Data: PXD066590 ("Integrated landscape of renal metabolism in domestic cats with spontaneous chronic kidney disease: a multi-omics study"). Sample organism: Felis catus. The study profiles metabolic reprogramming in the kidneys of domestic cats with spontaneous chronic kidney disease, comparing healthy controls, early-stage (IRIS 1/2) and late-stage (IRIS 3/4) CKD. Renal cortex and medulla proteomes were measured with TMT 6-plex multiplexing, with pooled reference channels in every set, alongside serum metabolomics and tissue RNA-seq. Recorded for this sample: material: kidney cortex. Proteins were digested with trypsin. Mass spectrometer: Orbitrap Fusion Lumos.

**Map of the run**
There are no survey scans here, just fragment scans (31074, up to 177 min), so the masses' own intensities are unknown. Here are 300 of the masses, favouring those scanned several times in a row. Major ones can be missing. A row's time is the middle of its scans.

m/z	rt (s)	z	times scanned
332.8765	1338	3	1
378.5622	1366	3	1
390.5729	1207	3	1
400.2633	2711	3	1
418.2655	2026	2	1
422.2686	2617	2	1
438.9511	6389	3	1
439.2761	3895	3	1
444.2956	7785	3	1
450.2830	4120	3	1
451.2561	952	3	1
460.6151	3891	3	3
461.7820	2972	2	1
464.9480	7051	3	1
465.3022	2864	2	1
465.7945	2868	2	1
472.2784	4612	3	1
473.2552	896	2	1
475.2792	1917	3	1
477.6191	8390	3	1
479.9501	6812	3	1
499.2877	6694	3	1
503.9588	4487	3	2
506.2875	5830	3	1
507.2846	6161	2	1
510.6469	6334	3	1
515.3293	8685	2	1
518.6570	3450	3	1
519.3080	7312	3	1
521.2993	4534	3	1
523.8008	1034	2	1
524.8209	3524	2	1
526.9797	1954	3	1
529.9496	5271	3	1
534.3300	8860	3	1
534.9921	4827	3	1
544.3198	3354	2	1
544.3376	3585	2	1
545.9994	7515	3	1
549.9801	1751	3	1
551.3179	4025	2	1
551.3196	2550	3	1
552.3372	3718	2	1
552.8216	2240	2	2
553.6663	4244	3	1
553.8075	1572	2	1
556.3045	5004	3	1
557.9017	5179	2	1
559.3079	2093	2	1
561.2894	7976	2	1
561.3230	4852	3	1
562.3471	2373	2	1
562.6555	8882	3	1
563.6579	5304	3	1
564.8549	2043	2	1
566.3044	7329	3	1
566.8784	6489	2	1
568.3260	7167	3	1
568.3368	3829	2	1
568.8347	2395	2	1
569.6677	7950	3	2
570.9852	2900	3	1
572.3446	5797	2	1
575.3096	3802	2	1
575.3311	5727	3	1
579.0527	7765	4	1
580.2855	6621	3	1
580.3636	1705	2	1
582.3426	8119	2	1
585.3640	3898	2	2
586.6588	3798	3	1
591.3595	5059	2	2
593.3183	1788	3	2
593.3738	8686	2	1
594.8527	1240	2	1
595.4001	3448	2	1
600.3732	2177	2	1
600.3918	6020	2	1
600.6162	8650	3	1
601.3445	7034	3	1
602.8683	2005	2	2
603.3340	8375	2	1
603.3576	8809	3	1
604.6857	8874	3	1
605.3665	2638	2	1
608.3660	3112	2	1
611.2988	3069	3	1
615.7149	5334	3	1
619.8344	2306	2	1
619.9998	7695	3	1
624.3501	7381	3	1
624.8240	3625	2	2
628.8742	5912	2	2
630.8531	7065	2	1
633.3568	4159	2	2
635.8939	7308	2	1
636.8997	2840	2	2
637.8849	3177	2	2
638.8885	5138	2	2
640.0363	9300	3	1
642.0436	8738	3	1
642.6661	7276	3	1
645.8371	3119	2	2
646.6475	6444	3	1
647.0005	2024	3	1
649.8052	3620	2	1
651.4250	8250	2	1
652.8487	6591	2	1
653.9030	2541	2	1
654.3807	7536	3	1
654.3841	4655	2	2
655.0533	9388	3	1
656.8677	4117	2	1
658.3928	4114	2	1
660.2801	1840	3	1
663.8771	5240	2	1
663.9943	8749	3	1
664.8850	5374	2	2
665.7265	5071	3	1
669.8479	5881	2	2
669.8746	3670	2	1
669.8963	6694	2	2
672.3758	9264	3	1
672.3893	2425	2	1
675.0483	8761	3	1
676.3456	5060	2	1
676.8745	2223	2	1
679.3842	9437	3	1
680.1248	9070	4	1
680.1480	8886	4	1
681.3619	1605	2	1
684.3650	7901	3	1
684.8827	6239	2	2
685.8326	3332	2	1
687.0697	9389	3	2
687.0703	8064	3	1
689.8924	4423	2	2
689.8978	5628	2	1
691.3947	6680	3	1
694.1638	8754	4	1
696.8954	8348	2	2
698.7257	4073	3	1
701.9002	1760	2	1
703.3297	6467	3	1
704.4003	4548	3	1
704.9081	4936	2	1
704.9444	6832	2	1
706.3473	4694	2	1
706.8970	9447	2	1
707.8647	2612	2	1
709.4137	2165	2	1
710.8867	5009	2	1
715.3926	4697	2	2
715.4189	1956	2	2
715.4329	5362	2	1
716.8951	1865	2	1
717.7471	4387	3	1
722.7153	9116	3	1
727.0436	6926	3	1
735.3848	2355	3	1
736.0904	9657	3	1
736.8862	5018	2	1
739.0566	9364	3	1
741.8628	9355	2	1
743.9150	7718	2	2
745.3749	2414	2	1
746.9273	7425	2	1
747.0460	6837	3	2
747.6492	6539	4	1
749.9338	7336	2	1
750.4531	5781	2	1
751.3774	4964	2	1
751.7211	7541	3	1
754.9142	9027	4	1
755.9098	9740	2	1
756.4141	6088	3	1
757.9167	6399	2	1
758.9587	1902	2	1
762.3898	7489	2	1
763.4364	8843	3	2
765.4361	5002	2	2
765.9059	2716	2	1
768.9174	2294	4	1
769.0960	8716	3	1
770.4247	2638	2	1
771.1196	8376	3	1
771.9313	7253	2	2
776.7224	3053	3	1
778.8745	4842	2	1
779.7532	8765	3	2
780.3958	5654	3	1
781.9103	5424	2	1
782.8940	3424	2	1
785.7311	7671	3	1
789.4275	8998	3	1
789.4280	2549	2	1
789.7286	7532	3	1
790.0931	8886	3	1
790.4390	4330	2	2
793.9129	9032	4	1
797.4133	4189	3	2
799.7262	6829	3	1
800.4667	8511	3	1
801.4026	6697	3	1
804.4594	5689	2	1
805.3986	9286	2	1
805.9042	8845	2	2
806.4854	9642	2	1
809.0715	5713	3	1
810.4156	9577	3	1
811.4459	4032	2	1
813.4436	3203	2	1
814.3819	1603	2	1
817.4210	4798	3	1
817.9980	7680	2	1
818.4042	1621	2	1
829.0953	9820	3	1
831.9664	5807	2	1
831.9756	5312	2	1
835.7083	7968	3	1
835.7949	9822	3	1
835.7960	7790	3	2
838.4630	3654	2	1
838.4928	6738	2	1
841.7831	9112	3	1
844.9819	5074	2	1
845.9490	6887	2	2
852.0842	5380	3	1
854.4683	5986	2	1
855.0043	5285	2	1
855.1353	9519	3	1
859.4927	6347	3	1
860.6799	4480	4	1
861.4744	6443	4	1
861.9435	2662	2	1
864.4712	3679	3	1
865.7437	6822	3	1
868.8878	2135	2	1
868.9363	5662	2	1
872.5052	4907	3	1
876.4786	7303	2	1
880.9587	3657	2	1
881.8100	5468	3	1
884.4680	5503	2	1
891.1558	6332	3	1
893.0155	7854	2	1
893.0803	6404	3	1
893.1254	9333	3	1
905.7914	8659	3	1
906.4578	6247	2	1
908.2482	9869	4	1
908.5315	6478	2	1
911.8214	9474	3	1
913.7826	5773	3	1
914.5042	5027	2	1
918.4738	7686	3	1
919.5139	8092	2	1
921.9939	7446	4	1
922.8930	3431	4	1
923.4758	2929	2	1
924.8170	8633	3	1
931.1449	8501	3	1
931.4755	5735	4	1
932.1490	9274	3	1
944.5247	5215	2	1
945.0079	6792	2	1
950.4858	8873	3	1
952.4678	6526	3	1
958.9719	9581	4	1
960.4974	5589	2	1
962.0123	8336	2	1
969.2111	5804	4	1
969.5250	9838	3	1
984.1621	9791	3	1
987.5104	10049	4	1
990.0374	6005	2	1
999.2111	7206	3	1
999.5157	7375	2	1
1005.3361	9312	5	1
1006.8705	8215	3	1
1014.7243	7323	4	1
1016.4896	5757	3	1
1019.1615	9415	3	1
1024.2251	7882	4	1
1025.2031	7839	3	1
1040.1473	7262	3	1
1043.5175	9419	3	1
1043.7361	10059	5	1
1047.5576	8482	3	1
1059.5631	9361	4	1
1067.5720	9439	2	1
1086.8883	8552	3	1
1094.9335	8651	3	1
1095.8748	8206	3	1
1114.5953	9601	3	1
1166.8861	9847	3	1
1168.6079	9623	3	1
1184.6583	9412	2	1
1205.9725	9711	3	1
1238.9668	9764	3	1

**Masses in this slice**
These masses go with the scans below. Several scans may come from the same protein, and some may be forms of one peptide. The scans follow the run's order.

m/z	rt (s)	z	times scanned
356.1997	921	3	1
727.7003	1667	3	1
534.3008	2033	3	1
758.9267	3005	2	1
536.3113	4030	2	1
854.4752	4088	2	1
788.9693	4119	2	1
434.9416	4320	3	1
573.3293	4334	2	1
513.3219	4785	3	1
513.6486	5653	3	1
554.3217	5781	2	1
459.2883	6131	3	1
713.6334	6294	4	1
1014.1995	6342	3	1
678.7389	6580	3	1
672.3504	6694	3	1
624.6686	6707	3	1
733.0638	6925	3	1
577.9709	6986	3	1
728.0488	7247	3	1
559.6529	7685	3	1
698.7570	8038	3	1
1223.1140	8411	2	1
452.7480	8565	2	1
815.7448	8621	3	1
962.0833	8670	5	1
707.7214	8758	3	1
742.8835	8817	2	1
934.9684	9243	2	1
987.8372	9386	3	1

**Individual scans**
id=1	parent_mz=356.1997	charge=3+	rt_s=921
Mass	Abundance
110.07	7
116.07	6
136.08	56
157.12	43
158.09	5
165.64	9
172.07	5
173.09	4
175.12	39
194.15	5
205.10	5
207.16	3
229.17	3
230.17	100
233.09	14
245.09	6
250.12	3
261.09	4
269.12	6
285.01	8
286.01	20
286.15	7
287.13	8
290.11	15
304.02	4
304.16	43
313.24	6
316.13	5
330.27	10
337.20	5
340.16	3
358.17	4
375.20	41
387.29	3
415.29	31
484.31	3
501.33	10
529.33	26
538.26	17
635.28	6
Annotation: 175.12 [y1+]; 304.16 [y2+]; 375.20 [y3+]; 538.26 [y4+]; 415.29 [b2+]; 529.33 [b3+]; 158.09 [y1-NH3+]; 286.15 [y2-H2O+]; 287.13 [y2-NH3+]; 358.17 [y3-NH3+]; 635.28 [y5-NH3+]; 330.27 [a1+]; 387.29 [a2+]; 501.33 [a3+]; 172.07 [internal GN]; 136.08 [imm(Y)]; 230.17 [intact tag]
Top candidate: K(tmt)GNYAER
Probability correct: 85%
Close rivals: another sequence or form - 15%

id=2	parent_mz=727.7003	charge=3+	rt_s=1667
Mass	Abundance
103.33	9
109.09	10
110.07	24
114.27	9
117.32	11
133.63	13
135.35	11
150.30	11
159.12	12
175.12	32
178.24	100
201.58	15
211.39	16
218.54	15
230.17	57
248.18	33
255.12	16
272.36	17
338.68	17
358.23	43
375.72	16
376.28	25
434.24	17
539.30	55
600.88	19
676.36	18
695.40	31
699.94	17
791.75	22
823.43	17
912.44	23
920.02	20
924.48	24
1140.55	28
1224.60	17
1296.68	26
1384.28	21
Annotation: 175.12 [y1+]; 539.30 [y4+]; 676.36 [y5+]; 338.68 [y5++]; 823.43 [y6+]; 924.48 [y7+]; 1140.55 [y9+]; 912.44 [y16++]; 358.23 [b1+]; 110.07 [imm(H)]; 230.17 [intact tag]
Top candidate: (tmt)-QPPSSLSDTDTFHHQVR
Probability correct: 90%

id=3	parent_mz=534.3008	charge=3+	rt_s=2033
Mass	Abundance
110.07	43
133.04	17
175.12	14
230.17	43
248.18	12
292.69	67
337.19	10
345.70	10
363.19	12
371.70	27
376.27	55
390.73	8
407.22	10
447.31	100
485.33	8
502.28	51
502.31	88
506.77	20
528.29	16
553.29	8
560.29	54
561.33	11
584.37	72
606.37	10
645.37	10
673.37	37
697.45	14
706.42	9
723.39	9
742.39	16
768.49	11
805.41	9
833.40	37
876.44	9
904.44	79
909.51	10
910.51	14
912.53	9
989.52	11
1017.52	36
Annotation: 376.27 [y1+]; 447.31 [y2+]; 584.37 [y3+]; 292.69 [y3++]; 697.45 [y4+]; 768.49 [y5+]; 560.29 [b3+]; 673.37 [b4+]; 833.40 [b5+]; 904.44 [b6+]; 1017.52 [b7+]; 645.37 [a4+]; 805.41 [a5+]; 876.44 [a6+]; 989.52 [a7+]; 110.07 [imm(H)]; 133.04 [imm(C(cam))]; 230.17 [intact tag]
Top candidate: (tmt)-DTNLC(cam)AIHAK(tmt)
Probability correct: 99%

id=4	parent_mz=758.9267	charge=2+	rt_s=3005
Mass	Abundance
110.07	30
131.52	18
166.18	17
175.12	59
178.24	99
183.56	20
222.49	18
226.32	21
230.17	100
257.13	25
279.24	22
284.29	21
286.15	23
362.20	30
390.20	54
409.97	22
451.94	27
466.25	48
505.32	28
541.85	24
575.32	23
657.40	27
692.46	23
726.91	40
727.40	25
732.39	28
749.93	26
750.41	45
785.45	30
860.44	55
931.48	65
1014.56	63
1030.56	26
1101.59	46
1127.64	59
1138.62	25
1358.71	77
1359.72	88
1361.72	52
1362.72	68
Annotation: 175.12 [y1+]; 657.40 [y6+]; 785.45 [y7+]; 1014.56 [y9+]; 1127.64 [y10+]; 390.20 [b1+]; 732.39 [b4+]; 860.44 [b5+]; 931.48 [b6+]; 1030.56 [b7+]; 1101.59 [b8+]; 286.15 [y2-NH3+]; 362.20 [a1+]; 749.93 [parent-H2O++]; 750.41 [parent-NH3++]; 230.17 [intact tag]
Top candidate: (tmt)-C(cam)LTQQAVALQR
Probability correct: 99%

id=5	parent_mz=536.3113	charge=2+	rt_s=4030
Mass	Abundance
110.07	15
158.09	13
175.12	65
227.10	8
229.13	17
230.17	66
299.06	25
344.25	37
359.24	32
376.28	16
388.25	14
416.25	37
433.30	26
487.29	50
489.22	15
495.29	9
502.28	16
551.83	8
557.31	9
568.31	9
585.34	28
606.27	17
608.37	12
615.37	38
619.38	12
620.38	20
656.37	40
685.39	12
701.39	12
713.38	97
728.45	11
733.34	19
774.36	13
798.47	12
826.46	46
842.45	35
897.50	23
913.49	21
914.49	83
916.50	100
Annotation: 175.12 [y1+]; 359.24 [y3+]; 585.34 [y5+]; 656.37 [y6+]; 416.25 [b1+]; 487.29 [b2+]; 713.38 [b4+]; 826.46 [b5+]; 897.50 [b6+]; 158.09 [y1-NH3+]; 229.13 [y2-NH3+]; 568.31 [y5-NH3+]; 388.25 [a1+]; 685.39 [a4+]; 798.47 [a5+]; 227.10 [internal PE]; 230.17 [intact tag]
Top candidate: (tmt)-WAPELAR
Probability correct: 98%

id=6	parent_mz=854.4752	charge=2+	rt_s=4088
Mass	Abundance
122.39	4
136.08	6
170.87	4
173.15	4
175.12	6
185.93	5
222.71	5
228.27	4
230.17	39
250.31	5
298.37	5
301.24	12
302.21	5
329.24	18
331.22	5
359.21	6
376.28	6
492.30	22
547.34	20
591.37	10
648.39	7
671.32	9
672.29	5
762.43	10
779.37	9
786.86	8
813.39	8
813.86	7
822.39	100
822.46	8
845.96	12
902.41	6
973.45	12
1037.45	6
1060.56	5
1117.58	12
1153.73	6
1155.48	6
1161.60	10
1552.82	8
Annotation: 376.28 [y1+]; 547.34 [y3+]; 1060.56 [y8+]; 1117.58 [y9+]; 329.24 [b1+]; 492.30 [b2+]; 591.37 [b3+]; 648.39 [b4+]; 762.43 [b5+]; 1161.60 [b9+]; 301.24 [a1+]; 845.96 [parent-NH3++]; 136.08 [imm(Y)]; 230.17 [intact tag]
Top candidate: (tmt)-VYVGNLGNN(deam)GNK(tmt)
Probability correct: 95%

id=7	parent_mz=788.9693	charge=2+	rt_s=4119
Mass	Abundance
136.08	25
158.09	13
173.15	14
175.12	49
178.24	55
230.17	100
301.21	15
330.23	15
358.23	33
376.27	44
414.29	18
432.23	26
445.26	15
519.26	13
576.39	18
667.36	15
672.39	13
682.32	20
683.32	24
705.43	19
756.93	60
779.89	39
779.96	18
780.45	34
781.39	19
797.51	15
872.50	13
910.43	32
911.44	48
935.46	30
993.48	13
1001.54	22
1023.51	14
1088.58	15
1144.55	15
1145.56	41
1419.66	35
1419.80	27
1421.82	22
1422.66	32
Annotation: 376.27 [y1+]; 576.39 [y3+]; 705.43 [y4+]; 358.23 [b1+]; 445.26 [b2+]; 672.39 [b4+]; 872.50 [b6+]; 1001.54 [b7+]; 1088.58 [b8+]; 330.23 [a1+]; 779.96 [parent-H2O++]; 780.45 [parent-NH3++]; 230.17 [intact tag]
Top candidate: (tmt)-QSINTVESLK(tmt)
Probability correct: 99%

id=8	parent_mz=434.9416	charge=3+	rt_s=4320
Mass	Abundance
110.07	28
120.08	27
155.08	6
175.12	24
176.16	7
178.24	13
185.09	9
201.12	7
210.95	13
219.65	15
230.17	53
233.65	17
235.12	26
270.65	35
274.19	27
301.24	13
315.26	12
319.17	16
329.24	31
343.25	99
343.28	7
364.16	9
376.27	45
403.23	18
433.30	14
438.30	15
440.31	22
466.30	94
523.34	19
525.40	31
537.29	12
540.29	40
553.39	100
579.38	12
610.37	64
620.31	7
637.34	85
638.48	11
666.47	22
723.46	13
Annotation: 175.12 [y1+]; 274.19 [y2+]; 403.23 [y3+]; 540.29 [y4+]; 270.65 [y4++]; 637.34 [y5+]; 319.17 [y5++]; 343.25 [b1+]; 440.31 [b2+]; 553.39 [b3+]; 666.47 [b4+]; 620.31 [y5-NH3+]; 315.26 [a1+]; 525.40 [a3+]; 638.48 [a4+]; 235.12 [internal PH]; 364.16 [internal PHE]; 110.07 [imm(H)]; 230.17 [intact tag]
Top candidate: (tmt)-LPLLPHEVR
Probability correct: 99%

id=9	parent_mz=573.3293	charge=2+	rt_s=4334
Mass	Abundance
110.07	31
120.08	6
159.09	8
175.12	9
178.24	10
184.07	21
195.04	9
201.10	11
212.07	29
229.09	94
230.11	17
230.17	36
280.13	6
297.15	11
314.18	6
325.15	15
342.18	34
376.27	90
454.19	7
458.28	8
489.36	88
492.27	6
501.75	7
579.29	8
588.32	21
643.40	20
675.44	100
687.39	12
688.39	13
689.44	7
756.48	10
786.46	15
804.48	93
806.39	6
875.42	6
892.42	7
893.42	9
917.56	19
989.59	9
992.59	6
Annotation: 376.27 [y1+]; 489.36 [y2+]; 675.44 [y3+]; 804.48 [y4+]; 917.56 [y5+]; 229.09 [b2+]; 342.18 [b3+]; 786.46 [y4-H2O+]; 212.07 [b2-NH3+]; 325.15 [b3-NH3+]; 454.19 [b4-NH3+]; 201.10 [a2+]; 314.18 [a3+]; 159.09 [imm(W)]; 230.17 [intact tag]
Top candidate: NNIEWLK(tmt)
Probability correct: 99%

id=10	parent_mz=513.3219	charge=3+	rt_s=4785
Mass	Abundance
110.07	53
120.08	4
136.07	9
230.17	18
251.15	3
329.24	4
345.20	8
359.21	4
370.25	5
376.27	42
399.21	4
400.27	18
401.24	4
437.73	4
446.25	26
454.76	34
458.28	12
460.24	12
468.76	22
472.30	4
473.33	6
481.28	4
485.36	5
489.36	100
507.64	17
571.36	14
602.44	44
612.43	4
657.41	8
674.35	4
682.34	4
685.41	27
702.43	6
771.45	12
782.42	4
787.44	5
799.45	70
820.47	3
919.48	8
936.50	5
Annotation: 376.27 [y1+]; 489.36 [y2+]; 602.44 [y3+]; 370.25 [y4++]; 345.20 [b1+]; 458.28 [b2+]; 571.36 [b3+]; 685.41 [b4+]; 799.45 [b5+]; 936.50 [b6+]; 468.76 [b6++]; 782.42 [b5-NH3+]; 919.48 [b6-NH3+]; 460.24 [b6-NH3++]; 657.41 [a4+]; 771.45 [a5+]; 507.64 [parent-NH3+++]; 251.15 [internal HI]; 110.07 [imm(H)]; 230.17 [intact tag]
Top candidate: (tmt)-DLLNNHILK(tmt)
Probability correct: 99%

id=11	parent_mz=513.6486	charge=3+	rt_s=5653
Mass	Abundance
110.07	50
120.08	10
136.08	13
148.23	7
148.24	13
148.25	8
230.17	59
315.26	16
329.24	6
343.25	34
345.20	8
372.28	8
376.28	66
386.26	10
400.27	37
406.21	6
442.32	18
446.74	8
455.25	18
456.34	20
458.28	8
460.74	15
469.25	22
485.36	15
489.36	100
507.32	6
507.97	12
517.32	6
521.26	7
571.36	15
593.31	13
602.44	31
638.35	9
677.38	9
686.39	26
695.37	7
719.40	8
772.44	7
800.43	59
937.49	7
Compared with scan 10, this peptide measures about 0.98 Da heavier. Shared peaks include scan 10's b1+, b2+, b3+, y1+, y2+ and y3+. Shifted by that mass, divided by the ion's charge: that scan's b4+ to 686.39, b5+ to 800.43, b6+ to 937.49, b6++ to 469.25.
Annotation: 376.28 [y1+]; 489.36 [y2+]; 602.44 [y3+]; 345.20 [b1+]; 458.28 [b2+]; 571.36 [b3+]; 686.39 [b4+]; 800.43 [b5+]; 937.49 [b6+]; 469.25 [b6++]; 460.74 [b6-NH3++]; 772.44 [a5+]; 507.97 [parent-NH3+++]; 110.07 [imm(H)]; 230.17 [intact tag]
Top candidate: (tmt)-DLLN(deam)NHILK(tmt)
Probability correct: 95%

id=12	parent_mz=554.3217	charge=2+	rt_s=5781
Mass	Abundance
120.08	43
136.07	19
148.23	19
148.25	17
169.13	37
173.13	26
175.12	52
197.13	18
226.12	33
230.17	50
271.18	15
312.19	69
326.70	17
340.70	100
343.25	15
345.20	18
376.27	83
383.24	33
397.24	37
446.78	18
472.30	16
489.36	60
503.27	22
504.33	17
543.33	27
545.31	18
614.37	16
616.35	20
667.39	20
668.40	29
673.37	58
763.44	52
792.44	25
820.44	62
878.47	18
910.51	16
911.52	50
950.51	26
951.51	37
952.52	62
Annotation: 175.12 [y1+]; 763.44 [y7+]; 345.20 [b1+]; 503.27 [b3+]; 616.35 [b4+]; 673.37 [b5+]; 820.44 [b6+]; 271.18 [y2-NH3+]; 792.44 [a6+]; 545.31 [parent-H2O++]; 120.08 [imm(F)]; 230.17 [intact tag]
Top candidate: (tmt)-DSALGFLR
Probability correct: 99%

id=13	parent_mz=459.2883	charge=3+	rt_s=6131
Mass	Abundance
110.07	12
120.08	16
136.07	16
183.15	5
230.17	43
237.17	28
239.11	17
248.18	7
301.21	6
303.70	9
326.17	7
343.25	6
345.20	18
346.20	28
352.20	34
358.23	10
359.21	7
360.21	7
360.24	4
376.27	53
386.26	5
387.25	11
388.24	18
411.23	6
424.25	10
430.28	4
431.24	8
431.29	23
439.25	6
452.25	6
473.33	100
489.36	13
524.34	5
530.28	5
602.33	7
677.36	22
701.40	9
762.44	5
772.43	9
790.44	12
Annotation: 376.27 [y1+]; 473.33 [y2+]; 237.17 [y2++]; 239.11 [b2+]; 352.20 [b3+]; 677.36 [b6+]; 790.44 [b7+]; 772.43 [b7-H2O+]; 762.44 [a7+]; 326.17 [internal PID]; 439.25 [internal LPID]; 110.07 [imm(H)]; 230.17 [intact tag]
Top candidate: THLPIDLLPK(tmt)
Probability correct: 99%

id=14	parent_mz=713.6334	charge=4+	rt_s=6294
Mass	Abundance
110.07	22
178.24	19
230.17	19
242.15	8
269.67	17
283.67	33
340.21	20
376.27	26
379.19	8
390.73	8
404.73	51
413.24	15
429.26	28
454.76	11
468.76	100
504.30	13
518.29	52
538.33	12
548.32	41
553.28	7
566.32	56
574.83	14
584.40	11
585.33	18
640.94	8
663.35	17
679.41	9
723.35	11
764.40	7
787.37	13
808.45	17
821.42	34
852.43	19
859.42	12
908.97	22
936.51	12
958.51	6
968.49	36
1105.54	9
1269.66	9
Annotation: 376.27 [y1+]; 548.32 [y3+]; 663.35 [y4+]; 764.40 [y5+]; 821.42 [y6+]; 968.49 [y7+]; 1105.54 [y8+]; 553.28 [y8++]; 852.43 [y13++]; 908.97 [y14++]; 958.51 [y15++]; 429.26 [b2+]; 566.32 [b3+]; 283.67 [b3++]; 679.41 [b4+]; 340.21 [b4++]; 808.45 [b5+]; 404.73 [b5++]; 936.51 [b6+]; 468.76 [b6++]; 518.29 [b7++]; 574.83 [b8++]; 723.35 [y11-NH3++]; 787.37 [y12-NH3++]; 538.33 [a3+]; 242.15 [internal LQ]; 110.07 [imm(H)]; 230.17 [intact tag]
Top candidate: (tmt)-AQHLEQVLLQQQTHFGTN(deam)GDK(tmt)
Probability correct: 99%

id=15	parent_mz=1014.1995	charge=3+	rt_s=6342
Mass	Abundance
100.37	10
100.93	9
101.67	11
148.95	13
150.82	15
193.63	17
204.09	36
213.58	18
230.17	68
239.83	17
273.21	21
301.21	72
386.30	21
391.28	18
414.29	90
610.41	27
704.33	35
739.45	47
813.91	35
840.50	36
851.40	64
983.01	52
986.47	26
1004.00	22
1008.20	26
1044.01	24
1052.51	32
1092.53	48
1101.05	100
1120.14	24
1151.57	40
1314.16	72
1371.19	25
Annotation: 813.91 [y16++]; 1004.00 [y20++]; 1052.51 [y21++]; 1101.05 [y22++]; 1151.57 [y23++]; 1314.16 [y26++]; 301.21 [b1+]; 414.29 [b2+]; 610.41 [b4+]; 739.45 [b5+]; 840.50 [b6+]; 1044.01 [y21-NH3++]; 1092.53 [y22-NH3++]; 273.21 [a1+]; 386.30 [a2+]; 1008.20 [parent-H2O+++]; 230.17 [intact tag]
Top candidate: (tmt)-ALPVETPPPGPEGAPSAPRPVPGAC(cam)FSR
Probability correct: 90%

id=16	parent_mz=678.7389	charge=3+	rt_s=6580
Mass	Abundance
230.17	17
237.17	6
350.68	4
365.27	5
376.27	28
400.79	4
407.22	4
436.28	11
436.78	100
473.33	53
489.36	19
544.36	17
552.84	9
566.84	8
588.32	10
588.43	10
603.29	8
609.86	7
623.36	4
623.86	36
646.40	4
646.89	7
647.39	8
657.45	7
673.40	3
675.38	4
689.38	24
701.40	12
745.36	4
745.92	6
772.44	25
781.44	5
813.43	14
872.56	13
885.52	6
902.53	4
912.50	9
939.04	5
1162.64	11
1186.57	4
Annotation: 376.27 [y1+]; 473.33 [y2+]; 237.17 [y2++]; 544.36 [y3+]; 657.45 [y4+]; 902.53 [y6+]; 1162.64 [y8+]; 872.56 [b4+]; 436.78 [b4++]; 566.84 [b6++]; 623.86 [b7++]; 689.38 [b8++]; 745.92 [b9++]; 781.44 [b10++]; 772.44 [b10-H2O++]; 230.17 [intact tag]
Top candidate: (tmt)-K(tmt)GLDPYNMLAPK(tmt)
Probability correct: 99%

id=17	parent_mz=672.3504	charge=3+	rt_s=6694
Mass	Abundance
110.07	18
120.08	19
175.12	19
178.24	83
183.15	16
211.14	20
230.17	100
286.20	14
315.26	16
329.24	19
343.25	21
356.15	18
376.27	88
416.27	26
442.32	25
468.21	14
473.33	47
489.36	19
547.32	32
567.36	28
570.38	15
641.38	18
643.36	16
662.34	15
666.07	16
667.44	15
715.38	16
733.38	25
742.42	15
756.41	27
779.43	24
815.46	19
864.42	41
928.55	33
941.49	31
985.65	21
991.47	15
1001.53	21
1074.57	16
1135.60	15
Annotation: 175.12 [y1+]; 547.32 [y5+]; 662.34 [y6+]; 733.38 [y7+]; 864.42 [y8+]; 1074.57 [y10+]; 329.24 [b1+]; 416.27 [b2+]; 641.38 [b4+]; 756.41 [b5+]; 941.49 [b7+]; 715.38 [y7-H2O+]; 230.17 [intact tag]
Top candidate: (tmt)-VSPQDANPLMAN(deam)GTLTR
Probability correct: 98%

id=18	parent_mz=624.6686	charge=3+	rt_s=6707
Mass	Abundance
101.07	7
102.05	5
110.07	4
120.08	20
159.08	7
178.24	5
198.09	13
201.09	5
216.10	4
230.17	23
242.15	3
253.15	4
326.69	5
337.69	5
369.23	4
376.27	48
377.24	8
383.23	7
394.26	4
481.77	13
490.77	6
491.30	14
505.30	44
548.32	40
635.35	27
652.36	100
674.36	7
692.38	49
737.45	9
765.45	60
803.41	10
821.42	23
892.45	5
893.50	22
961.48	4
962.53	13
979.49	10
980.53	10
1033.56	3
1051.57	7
Annotation: 376.27 [y1+]; 491.30 [y2+]; 548.32 [y3+]; 635.35 [y4+]; 692.38 [y5+]; 821.42 [y6+]; 892.45 [y7+]; 979.49 [y8+]; 377.24 [b1+]; 505.30 [b2+]; 652.36 [b3+]; 765.45 [b4+]; 893.50 [b5+]; 980.53 [b6+]; 1051.57 [b7+]; 674.36 [y5-H2O+]; 337.69 [y5-H2O++]; 803.41 [y6-H2O+]; 961.48 [y8-H2O+]; 962.53 [b6-H2O+]; 1033.56 [b7-H2O+]; 737.45 [a4+]; 159.08 [internal SA]; 198.09 [internal QS-H2O]; 201.09 [internal AE]; 216.10 [internal QS]; 242.15 [internal IQ]; 101.07 [imm(Q)]; 102.05 [imm(E)]; 120.08 [imm(F)]; 230.17 [intact tag]
Top candidate: (tmt)-FQFIQSAEGSGDK(tmt)
Probability correct: 99%

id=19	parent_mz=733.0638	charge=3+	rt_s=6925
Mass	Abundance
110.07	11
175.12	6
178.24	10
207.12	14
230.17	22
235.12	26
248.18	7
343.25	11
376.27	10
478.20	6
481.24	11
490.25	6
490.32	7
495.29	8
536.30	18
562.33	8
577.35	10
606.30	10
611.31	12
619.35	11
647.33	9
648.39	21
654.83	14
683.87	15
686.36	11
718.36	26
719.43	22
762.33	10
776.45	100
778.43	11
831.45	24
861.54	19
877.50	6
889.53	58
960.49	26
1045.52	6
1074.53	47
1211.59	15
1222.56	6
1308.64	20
Annotation: 376.27 [y1+]; 536.30 [y2+]; 778.43 [y4+]; 877.50 [y5+]; 495.29 [b2+]; 490.25 [b6++]; 611.31 [b8++]; 831.45 [b12++]; 481.24 [b6-H2O++]; 110.07 [imm(H)]; 230.17 [intact tag]
Top candidate: (tmt)-HQPNWSLEVVELC(cam)K(tmt)
Probability correct: 99%

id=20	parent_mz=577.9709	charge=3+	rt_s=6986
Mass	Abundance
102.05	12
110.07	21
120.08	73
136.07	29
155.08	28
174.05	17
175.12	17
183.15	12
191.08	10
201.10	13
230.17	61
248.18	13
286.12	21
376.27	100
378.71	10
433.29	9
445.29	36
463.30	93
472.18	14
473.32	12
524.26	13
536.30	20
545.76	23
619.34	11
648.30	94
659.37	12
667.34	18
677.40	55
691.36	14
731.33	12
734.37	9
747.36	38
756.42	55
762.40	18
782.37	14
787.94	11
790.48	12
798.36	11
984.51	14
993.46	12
Annotation: 175.12 [y1+]; 659.37 [y5+]; 756.42 [y6+]; 378.71 [y6++]; 984.51 [y8+]; 648.30 [b4+]; 747.36 [b5+]; 102.05 [imm(E)]; 230.17 [intact tag]
Top candidate: (tmt)-SDTDVPMPLIEER picked at isotope +1
Probability correct: 50%
Close rivals: another sequence or form - 50%

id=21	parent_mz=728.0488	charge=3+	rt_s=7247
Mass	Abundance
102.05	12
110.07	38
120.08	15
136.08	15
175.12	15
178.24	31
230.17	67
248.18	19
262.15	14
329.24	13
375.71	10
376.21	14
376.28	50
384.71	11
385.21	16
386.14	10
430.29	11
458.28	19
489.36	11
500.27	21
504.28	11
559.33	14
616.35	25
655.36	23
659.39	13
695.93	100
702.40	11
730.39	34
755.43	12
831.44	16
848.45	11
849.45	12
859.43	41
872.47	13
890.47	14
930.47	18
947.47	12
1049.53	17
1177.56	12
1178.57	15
Annotation: 175.12 [y1+]; 262.15 [y2+]; 504.28 [y4+]; 947.47 [y8+]; 1177.56 [y10+]; 430.29 [b2+]; 890.47 [b7+]; 872.47 [b7-H2O+]; 102.05 [imm(E)]; 230.17 [intact tag]; 1178.57 [y10+ isotope]
Top candidate: (tmt)-LSSSQGTIETSLQDIESR picked at isotope +2
Probability correct: 90%

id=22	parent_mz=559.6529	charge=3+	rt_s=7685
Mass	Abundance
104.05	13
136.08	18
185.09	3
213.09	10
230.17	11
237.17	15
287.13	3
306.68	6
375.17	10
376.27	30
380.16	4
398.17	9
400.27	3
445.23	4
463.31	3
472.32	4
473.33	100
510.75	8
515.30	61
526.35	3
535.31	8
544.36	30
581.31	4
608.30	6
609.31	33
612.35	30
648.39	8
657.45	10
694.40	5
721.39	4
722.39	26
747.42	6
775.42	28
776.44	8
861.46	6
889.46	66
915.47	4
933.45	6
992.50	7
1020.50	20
Against scan 16, this peptide measures about 357.26 Da lighter. Shared peaks include that scan's y1+, y2+, y2++, y3+ and y4+. Moved by the same mass: that scan's b4+ to 515.30 (b3+ here).
Annotation: 376.27 [y1+]; 473.33 [y2+]; 237.17 [y2++]; 544.36 [y3+]; 657.45 [y4+]; 400.27 [b2+]; 515.30 [b3+]; 612.35 [b4+]; 775.42 [b5+]; 889.46 [b6+]; 1020.50 [b7+]; 526.35 [y3-H2O+]; 747.42 [a5+]; 861.46 [a6+]; 992.50 [a7+]; 185.09 [internal DP-CO]; 213.09 [internal DP]; 375.17 [internal PYN]; 104.05 [imm(M)]; 136.08 [imm(Y)]; 230.17 [intact tag]
Top candidate: (tmt)-GLDPYNMLAPK(tmt)
Probability correct: 99%

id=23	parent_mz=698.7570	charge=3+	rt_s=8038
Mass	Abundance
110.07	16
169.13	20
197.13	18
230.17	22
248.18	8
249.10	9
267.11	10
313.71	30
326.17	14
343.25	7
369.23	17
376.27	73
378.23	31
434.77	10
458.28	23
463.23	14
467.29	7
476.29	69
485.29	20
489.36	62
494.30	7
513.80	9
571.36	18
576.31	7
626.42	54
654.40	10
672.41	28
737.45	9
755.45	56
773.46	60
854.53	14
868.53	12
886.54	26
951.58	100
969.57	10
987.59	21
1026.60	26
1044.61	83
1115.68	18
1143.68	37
Annotation: 376.27 [y1+]; 489.36 [y2+]; 626.42 [y3+]; 313.71 [y3++]; 755.45 [y4+]; 378.23 [y4++]; 854.53 [y5+]; 951.58 [y6+]; 476.29 [y6++]; 343.25 [b1+]; 458.28 [b2+]; 571.36 [b3+]; 672.41 [b4+]; 773.46 [b5+]; 886.54 [b6+]; 987.59 [b7+]; 1044.61 [b8+]; 1143.68 [b9+]; 737.45 [y4-H2O+]; 369.23 [y4-H2O++]; 467.29 [y6-H2O++]; 654.40 [b4-H2O+]; 868.53 [b6-H2O+]; 969.57 [b7-H2O+]; 1026.60 [b8-H2O+]; 1115.68 [a9+]; 169.13 [internal VP-CO]; 197.13 [internal VP]; 249.10 [internal EH-H2O]; 267.11 [internal EH]; 326.17 [internal PVE]; 463.23 [internal PVEH]; 576.31 [internal PVEHI]; 110.07 [imm(H)]; 230.17 [intact tag]
Top candidate: (tmt)-LDITTLTGVPVEHIK(tmt)
Probability correct: 99%

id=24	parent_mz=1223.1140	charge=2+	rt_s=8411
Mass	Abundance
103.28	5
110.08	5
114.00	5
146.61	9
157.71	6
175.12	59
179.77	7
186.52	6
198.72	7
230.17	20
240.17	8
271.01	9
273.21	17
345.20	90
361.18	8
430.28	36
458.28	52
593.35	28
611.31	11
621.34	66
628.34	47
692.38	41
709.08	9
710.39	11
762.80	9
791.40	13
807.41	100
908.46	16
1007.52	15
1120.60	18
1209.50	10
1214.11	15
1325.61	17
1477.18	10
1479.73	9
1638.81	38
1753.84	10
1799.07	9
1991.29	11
Annotation: 175.12 [y1+]; 361.18 [y3+]; 628.34 [y6+]; 791.40 [y7+]; 1325.61 [y13+]; 1638.81 [y16+]; 1753.84 [y17+]; 345.20 [b1+]; 458.28 [b2+]; 621.34 [b3+]; 692.38 [b4+]; 807.41 [b5+]; 908.46 [b6+]; 1007.52 [b7+]; 1120.60 [b8+]; 611.31 [y6-NH3+]; 430.28 [a2+]; 593.35 [a3+]; 1214.11 [parent-H2O++]; 230.17 [intact tag]
Top candidate: (tmt)-DLYAN(deam)TVLSGGTTMYPGIADR
Probability correct: 99%

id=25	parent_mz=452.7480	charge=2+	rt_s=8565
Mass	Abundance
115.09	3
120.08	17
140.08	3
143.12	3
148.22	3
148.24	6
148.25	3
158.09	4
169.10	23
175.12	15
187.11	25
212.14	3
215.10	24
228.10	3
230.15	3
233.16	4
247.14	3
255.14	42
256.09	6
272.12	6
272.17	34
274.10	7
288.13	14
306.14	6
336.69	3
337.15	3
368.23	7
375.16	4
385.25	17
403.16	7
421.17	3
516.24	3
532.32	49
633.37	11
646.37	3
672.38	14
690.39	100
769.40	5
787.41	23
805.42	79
Annotation: -
Top candidate: none found

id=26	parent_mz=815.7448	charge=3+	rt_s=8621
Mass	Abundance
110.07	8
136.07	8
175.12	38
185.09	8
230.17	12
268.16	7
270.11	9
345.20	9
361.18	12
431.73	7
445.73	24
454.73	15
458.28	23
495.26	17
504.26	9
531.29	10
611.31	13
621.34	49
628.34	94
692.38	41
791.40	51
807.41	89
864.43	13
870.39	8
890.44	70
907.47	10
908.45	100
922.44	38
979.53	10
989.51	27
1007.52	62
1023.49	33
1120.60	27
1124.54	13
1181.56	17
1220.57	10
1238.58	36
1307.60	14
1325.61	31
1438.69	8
The same neutral mass as scan 24, at another charge, but 3 min later. Recurring here: scan 24's b6+, b7+, b8+, y1+, y3+, y6+, y7+ and y13+.
Annotation: 175.12 [y1+]; 361.18 [y3+]; 531.29 [y5+]; 628.34 [y6+]; 791.40 [y7+]; 922.44 [y8+]; 1023.49 [y9+]; 1124.54 [y10+]; 1181.56 [y11+]; 1238.58 [y12+]; 1325.61 [y13+]; 1438.69 [y14+]; 345.20 [b1+]; 458.28 [b2+]; 621.34 [b3+]; 692.38 [b4+]; 807.41 [b5+]; 908.45 [b6+]; 1007.52 [b7+]; 1120.60 [b8+]; 611.31 [y6-NH3+]; 1220.57 [y12-H2O+]; 1307.60 [y13-H2O+]; 890.44 [b6-H2O+]; 989.51 [b7-H2O+]; 979.53 [a7+]; 268.16 [internal PGI]; 136.07 [imm(Y)]; 230.17 [intact tag]
Top candidate: (tmt)-DLYAN(deam)TVLSGGTTMYPGIADR
Probability correct: 99%

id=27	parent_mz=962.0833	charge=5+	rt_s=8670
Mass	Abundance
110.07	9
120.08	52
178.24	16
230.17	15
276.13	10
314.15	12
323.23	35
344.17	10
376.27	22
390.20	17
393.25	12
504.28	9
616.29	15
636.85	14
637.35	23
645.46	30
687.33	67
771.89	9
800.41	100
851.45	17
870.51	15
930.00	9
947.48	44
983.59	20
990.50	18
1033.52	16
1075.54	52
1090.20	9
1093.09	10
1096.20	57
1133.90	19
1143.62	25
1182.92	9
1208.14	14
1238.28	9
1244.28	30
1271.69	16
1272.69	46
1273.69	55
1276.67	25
Annotation: 376.27 [y1+]; 645.46 [y3+]; 323.23 [y3++]; 1093.09 [y14++]; 1143.62 [y15++]; 1208.14 [y16++]; 1276.67 [y17++]; 851.45 [y17+++]; 990.50 [y21+++]; 1033.52 [y22+++]; 1096.20 [y24+++]; 1133.90 [y25+++]; 1182.92 [y26+++]; 1244.28 [y28+++]; 390.20 [b1+]; 616.29 [b3+]; 687.33 [b4+]; 800.41 [b5+]; 947.48 [b6+]; 1075.54 [b7+]; 276.13 [internal FQ]; 110.07 [imm(H)]; 120.08 [imm(F)]; 230.17 [intact tag]
Top candidate: (tmt)-C(cam)PEALFQPSFLGMESC(cam)GIHETTFNSIMK(tmt)C(cam)DVDIRK(tmt) picked at isotope +1
Probability correct: 99%

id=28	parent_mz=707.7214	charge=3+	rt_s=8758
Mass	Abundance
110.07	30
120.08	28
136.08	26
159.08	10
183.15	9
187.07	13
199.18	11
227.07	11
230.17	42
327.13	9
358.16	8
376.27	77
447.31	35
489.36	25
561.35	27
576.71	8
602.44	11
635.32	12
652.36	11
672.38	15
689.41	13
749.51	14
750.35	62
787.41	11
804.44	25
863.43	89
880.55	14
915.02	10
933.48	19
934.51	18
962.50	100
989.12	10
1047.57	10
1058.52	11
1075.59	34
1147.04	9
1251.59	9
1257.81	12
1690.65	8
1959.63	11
Annotation: 376.27 [y1+]; 447.31 [y2+]; 561.35 [y3+]; 689.41 [y4+]; 804.44 [y5+]; 933.48 [y6+]; 635.32 [b3+]; 750.35 [b4+]; 863.43 [b5+]; 962.50 [b6+]; 1075.59 [b7+]; 672.38 [y4-NH3+]; 787.41 [y5-NH3+]; 934.51 [a6+]; 358.16 [internal EDL]; 120.08 [imm(F)]; 230.17 [intact tag]
Top candidate: (tmt)-FEEDLVLLEDQNAK(tmt)
Probability correct: 99%

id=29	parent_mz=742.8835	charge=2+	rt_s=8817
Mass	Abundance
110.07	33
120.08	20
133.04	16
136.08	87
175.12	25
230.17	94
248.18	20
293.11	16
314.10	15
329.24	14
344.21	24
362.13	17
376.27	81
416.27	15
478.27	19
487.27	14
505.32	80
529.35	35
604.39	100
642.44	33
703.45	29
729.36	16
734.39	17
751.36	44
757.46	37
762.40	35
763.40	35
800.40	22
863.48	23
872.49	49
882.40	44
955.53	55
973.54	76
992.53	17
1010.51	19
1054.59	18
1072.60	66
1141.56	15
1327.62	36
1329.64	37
Annotation: 175.12 [y1+]; 734.39 [y6+]; 1010.51 [y8+]; 344.21 [b1+]; 751.36 [b4+]; 882.40 [b5+]; 120.08 [imm(F)]; 230.17 [intact tag]
Top candidate: (tmt)-NMFEMPFLAR
Probability correct: 90%

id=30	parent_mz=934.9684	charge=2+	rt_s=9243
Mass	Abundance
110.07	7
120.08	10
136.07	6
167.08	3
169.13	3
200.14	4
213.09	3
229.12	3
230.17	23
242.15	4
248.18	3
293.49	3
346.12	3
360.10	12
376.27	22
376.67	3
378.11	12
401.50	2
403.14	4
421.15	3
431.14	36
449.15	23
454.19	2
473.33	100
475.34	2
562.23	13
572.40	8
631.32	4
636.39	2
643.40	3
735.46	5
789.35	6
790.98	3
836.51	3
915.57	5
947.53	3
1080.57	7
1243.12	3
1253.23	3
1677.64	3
Annotation: -
Top candidate: none found

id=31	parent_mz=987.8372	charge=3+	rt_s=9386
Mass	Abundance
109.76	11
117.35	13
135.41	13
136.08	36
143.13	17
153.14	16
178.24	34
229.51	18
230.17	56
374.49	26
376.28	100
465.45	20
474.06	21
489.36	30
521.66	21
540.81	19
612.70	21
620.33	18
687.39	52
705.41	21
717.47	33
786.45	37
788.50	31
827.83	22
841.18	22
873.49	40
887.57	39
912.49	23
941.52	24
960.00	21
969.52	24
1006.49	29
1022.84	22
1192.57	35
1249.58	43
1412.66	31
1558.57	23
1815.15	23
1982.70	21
Annotation: 376.28 [y1+]; 489.36 [y2+]; 717.47 [y4+]; 788.50 [y5+]; 887.57 [y6+]; 705.41 [b5+]; 1006.49 [b8+]; 1192.57 [b10+]; 1249.58 [b11+]; 1412.66 [b12+]; 136.08 [imm(Y)]; 230.17 [intact tag]
Top candidate: (tmt)-LASGFGEDADGYC(cam)DTITAVAEVIK(tmt) picked at isotope +1
Probability correct: 90%

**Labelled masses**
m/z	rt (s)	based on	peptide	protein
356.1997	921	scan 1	K(tmt)GNYAER	Core Histone H2A/H2B/H3 domain-containing protein (A0ABI7YTW4)
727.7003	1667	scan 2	(tmt)-QPPSSLSDTDTFHHQVR	EMD
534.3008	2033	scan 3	(tmt)-DTNLC(cam)AIHAK(tmt)	Core Histone H2A/H2B/H3 domain-containing protein (A0ABI7YTW4)
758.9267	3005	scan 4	(tmt)-C(cam)LTQQAVALQR	CLUH
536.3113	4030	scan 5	(tmt)-WAPELAR	MFGE8
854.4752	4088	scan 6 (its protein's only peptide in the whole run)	(tmt)-VYVGNLGNN(deam)GNK(tmt)	SRSF3 (rests on one peptide)
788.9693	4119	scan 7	(tmt)-QSINTVESLK(tmt)	EXOC3
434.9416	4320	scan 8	(tmt)-LPLLPHEVR	GET3
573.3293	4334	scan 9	NNIEWLK(tmt)	ENPEP
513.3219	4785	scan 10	(tmt)-DLLNNHILK(tmt)	TGFBI
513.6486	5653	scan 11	(tmt)-DLLN(deam)NHILK(tmt)	TGFBI
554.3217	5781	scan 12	(tmt)-DSALGFLR	LTF
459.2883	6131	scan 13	THLPIDLLPK(tmt)	SULT1B1
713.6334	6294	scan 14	(tmt)-AQHLEQVLLQQQTHFGTN(deam)GDK(tmt)	LTF
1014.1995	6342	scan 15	(tmt)-ALPVETPPPGPEGAPSAPRPVPGAC(cam)FSR	SELENOO
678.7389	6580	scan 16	(tmt)-K(tmt)GLDPYNMLAPK(tmt)	COX5B
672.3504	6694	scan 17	(tmt)-VSPQDANPLMAN(deam)GTLTR	CTNND1
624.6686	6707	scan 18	(tmt)-FQFIQSAEGSGDK(tmt)	MFGE8
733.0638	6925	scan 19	(tmt)-HQPNWSLEVVELC(cam)K(tmt)	ADA
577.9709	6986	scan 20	(tmt)-SDTDVPMPLIEER picked at isotope +1 (only a guess)	C9orf64, if the peptide is right
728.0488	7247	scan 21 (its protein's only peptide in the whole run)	(tmt)-LSSSQGTIETSLQDIESR picked at isotope +2	TBK1 (rests on one peptide)
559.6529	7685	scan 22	(tmt)-GLDPYNMLAPK(tmt)	COX5B
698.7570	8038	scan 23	(tmt)-LDITTLTGVPVEHIK(tmt)	NDUFS4
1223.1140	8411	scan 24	(tmt)-DLYAN(deam)TVLSGGTTMYPGIADR	ACTB
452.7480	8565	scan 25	unknown	-
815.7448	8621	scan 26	(tmt)-DLYAN(deam)TVLSGGTTMYPGIADR	ACTB
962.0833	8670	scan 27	(tmt)-C(cam)PEALFQPSFLGMESC(cam)GIHETTFNSIMK(tmt)C(cam)DVDIRK(tmt) picked at isotope +1	ACTB
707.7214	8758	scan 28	(tmt)-FEEDLVLLEDQNAK(tmt)	MYH14
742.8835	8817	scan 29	(tmt)-NMFEMPFLAR	MFGE8
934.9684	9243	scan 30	unknown	-
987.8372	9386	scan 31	(tmt)-LASGFGEDADGYC(cam)DTITAVAEVIK(tmt) picked at isotope +1	EXOC3

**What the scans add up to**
- Scans 1 and 3: 2 peptides of Core Histone H2A/H2B/H3 domain-containing protein (A0ABI7YTW4). These scans cover residues 37-43 and 172-181 of its 201 residues.
- Scans 5, 18 and 29: 3 peptides of Milk fat globule EGF and factor V/VIII domain containing (MFGE8, A0ABI7YUF9). These scans cover residues 135-141, 203-215 and 391-400 of its 422 residues.
- Scans 7 and 31: 2 peptides of Exocyst complex component 3 (EXOC3, A0ABI7VQD9). These scans cover residues 88-97 and 665-688 of its 766 residues.
- Scans 12 and 14: 2 peptides of Lactotransferrin (LTF, A0ABI7ZHK1). These scans cover residues 321-328 and 623-643 of its 723 residues.
- Scans 16 and 22: 2 peptides of Cytochrome c oxidase subunit 5B, mitochondrial (COX5B, A0ABI7XDT4). These scans cover residues 57-68 of its 129 residues.
- Scans 24, 26 and 27: 2 peptides of Actin, cytoplasmic 1 (ACTB, A0ABI7WIJ4). These scans cover residues 257-312 of its 375 residues.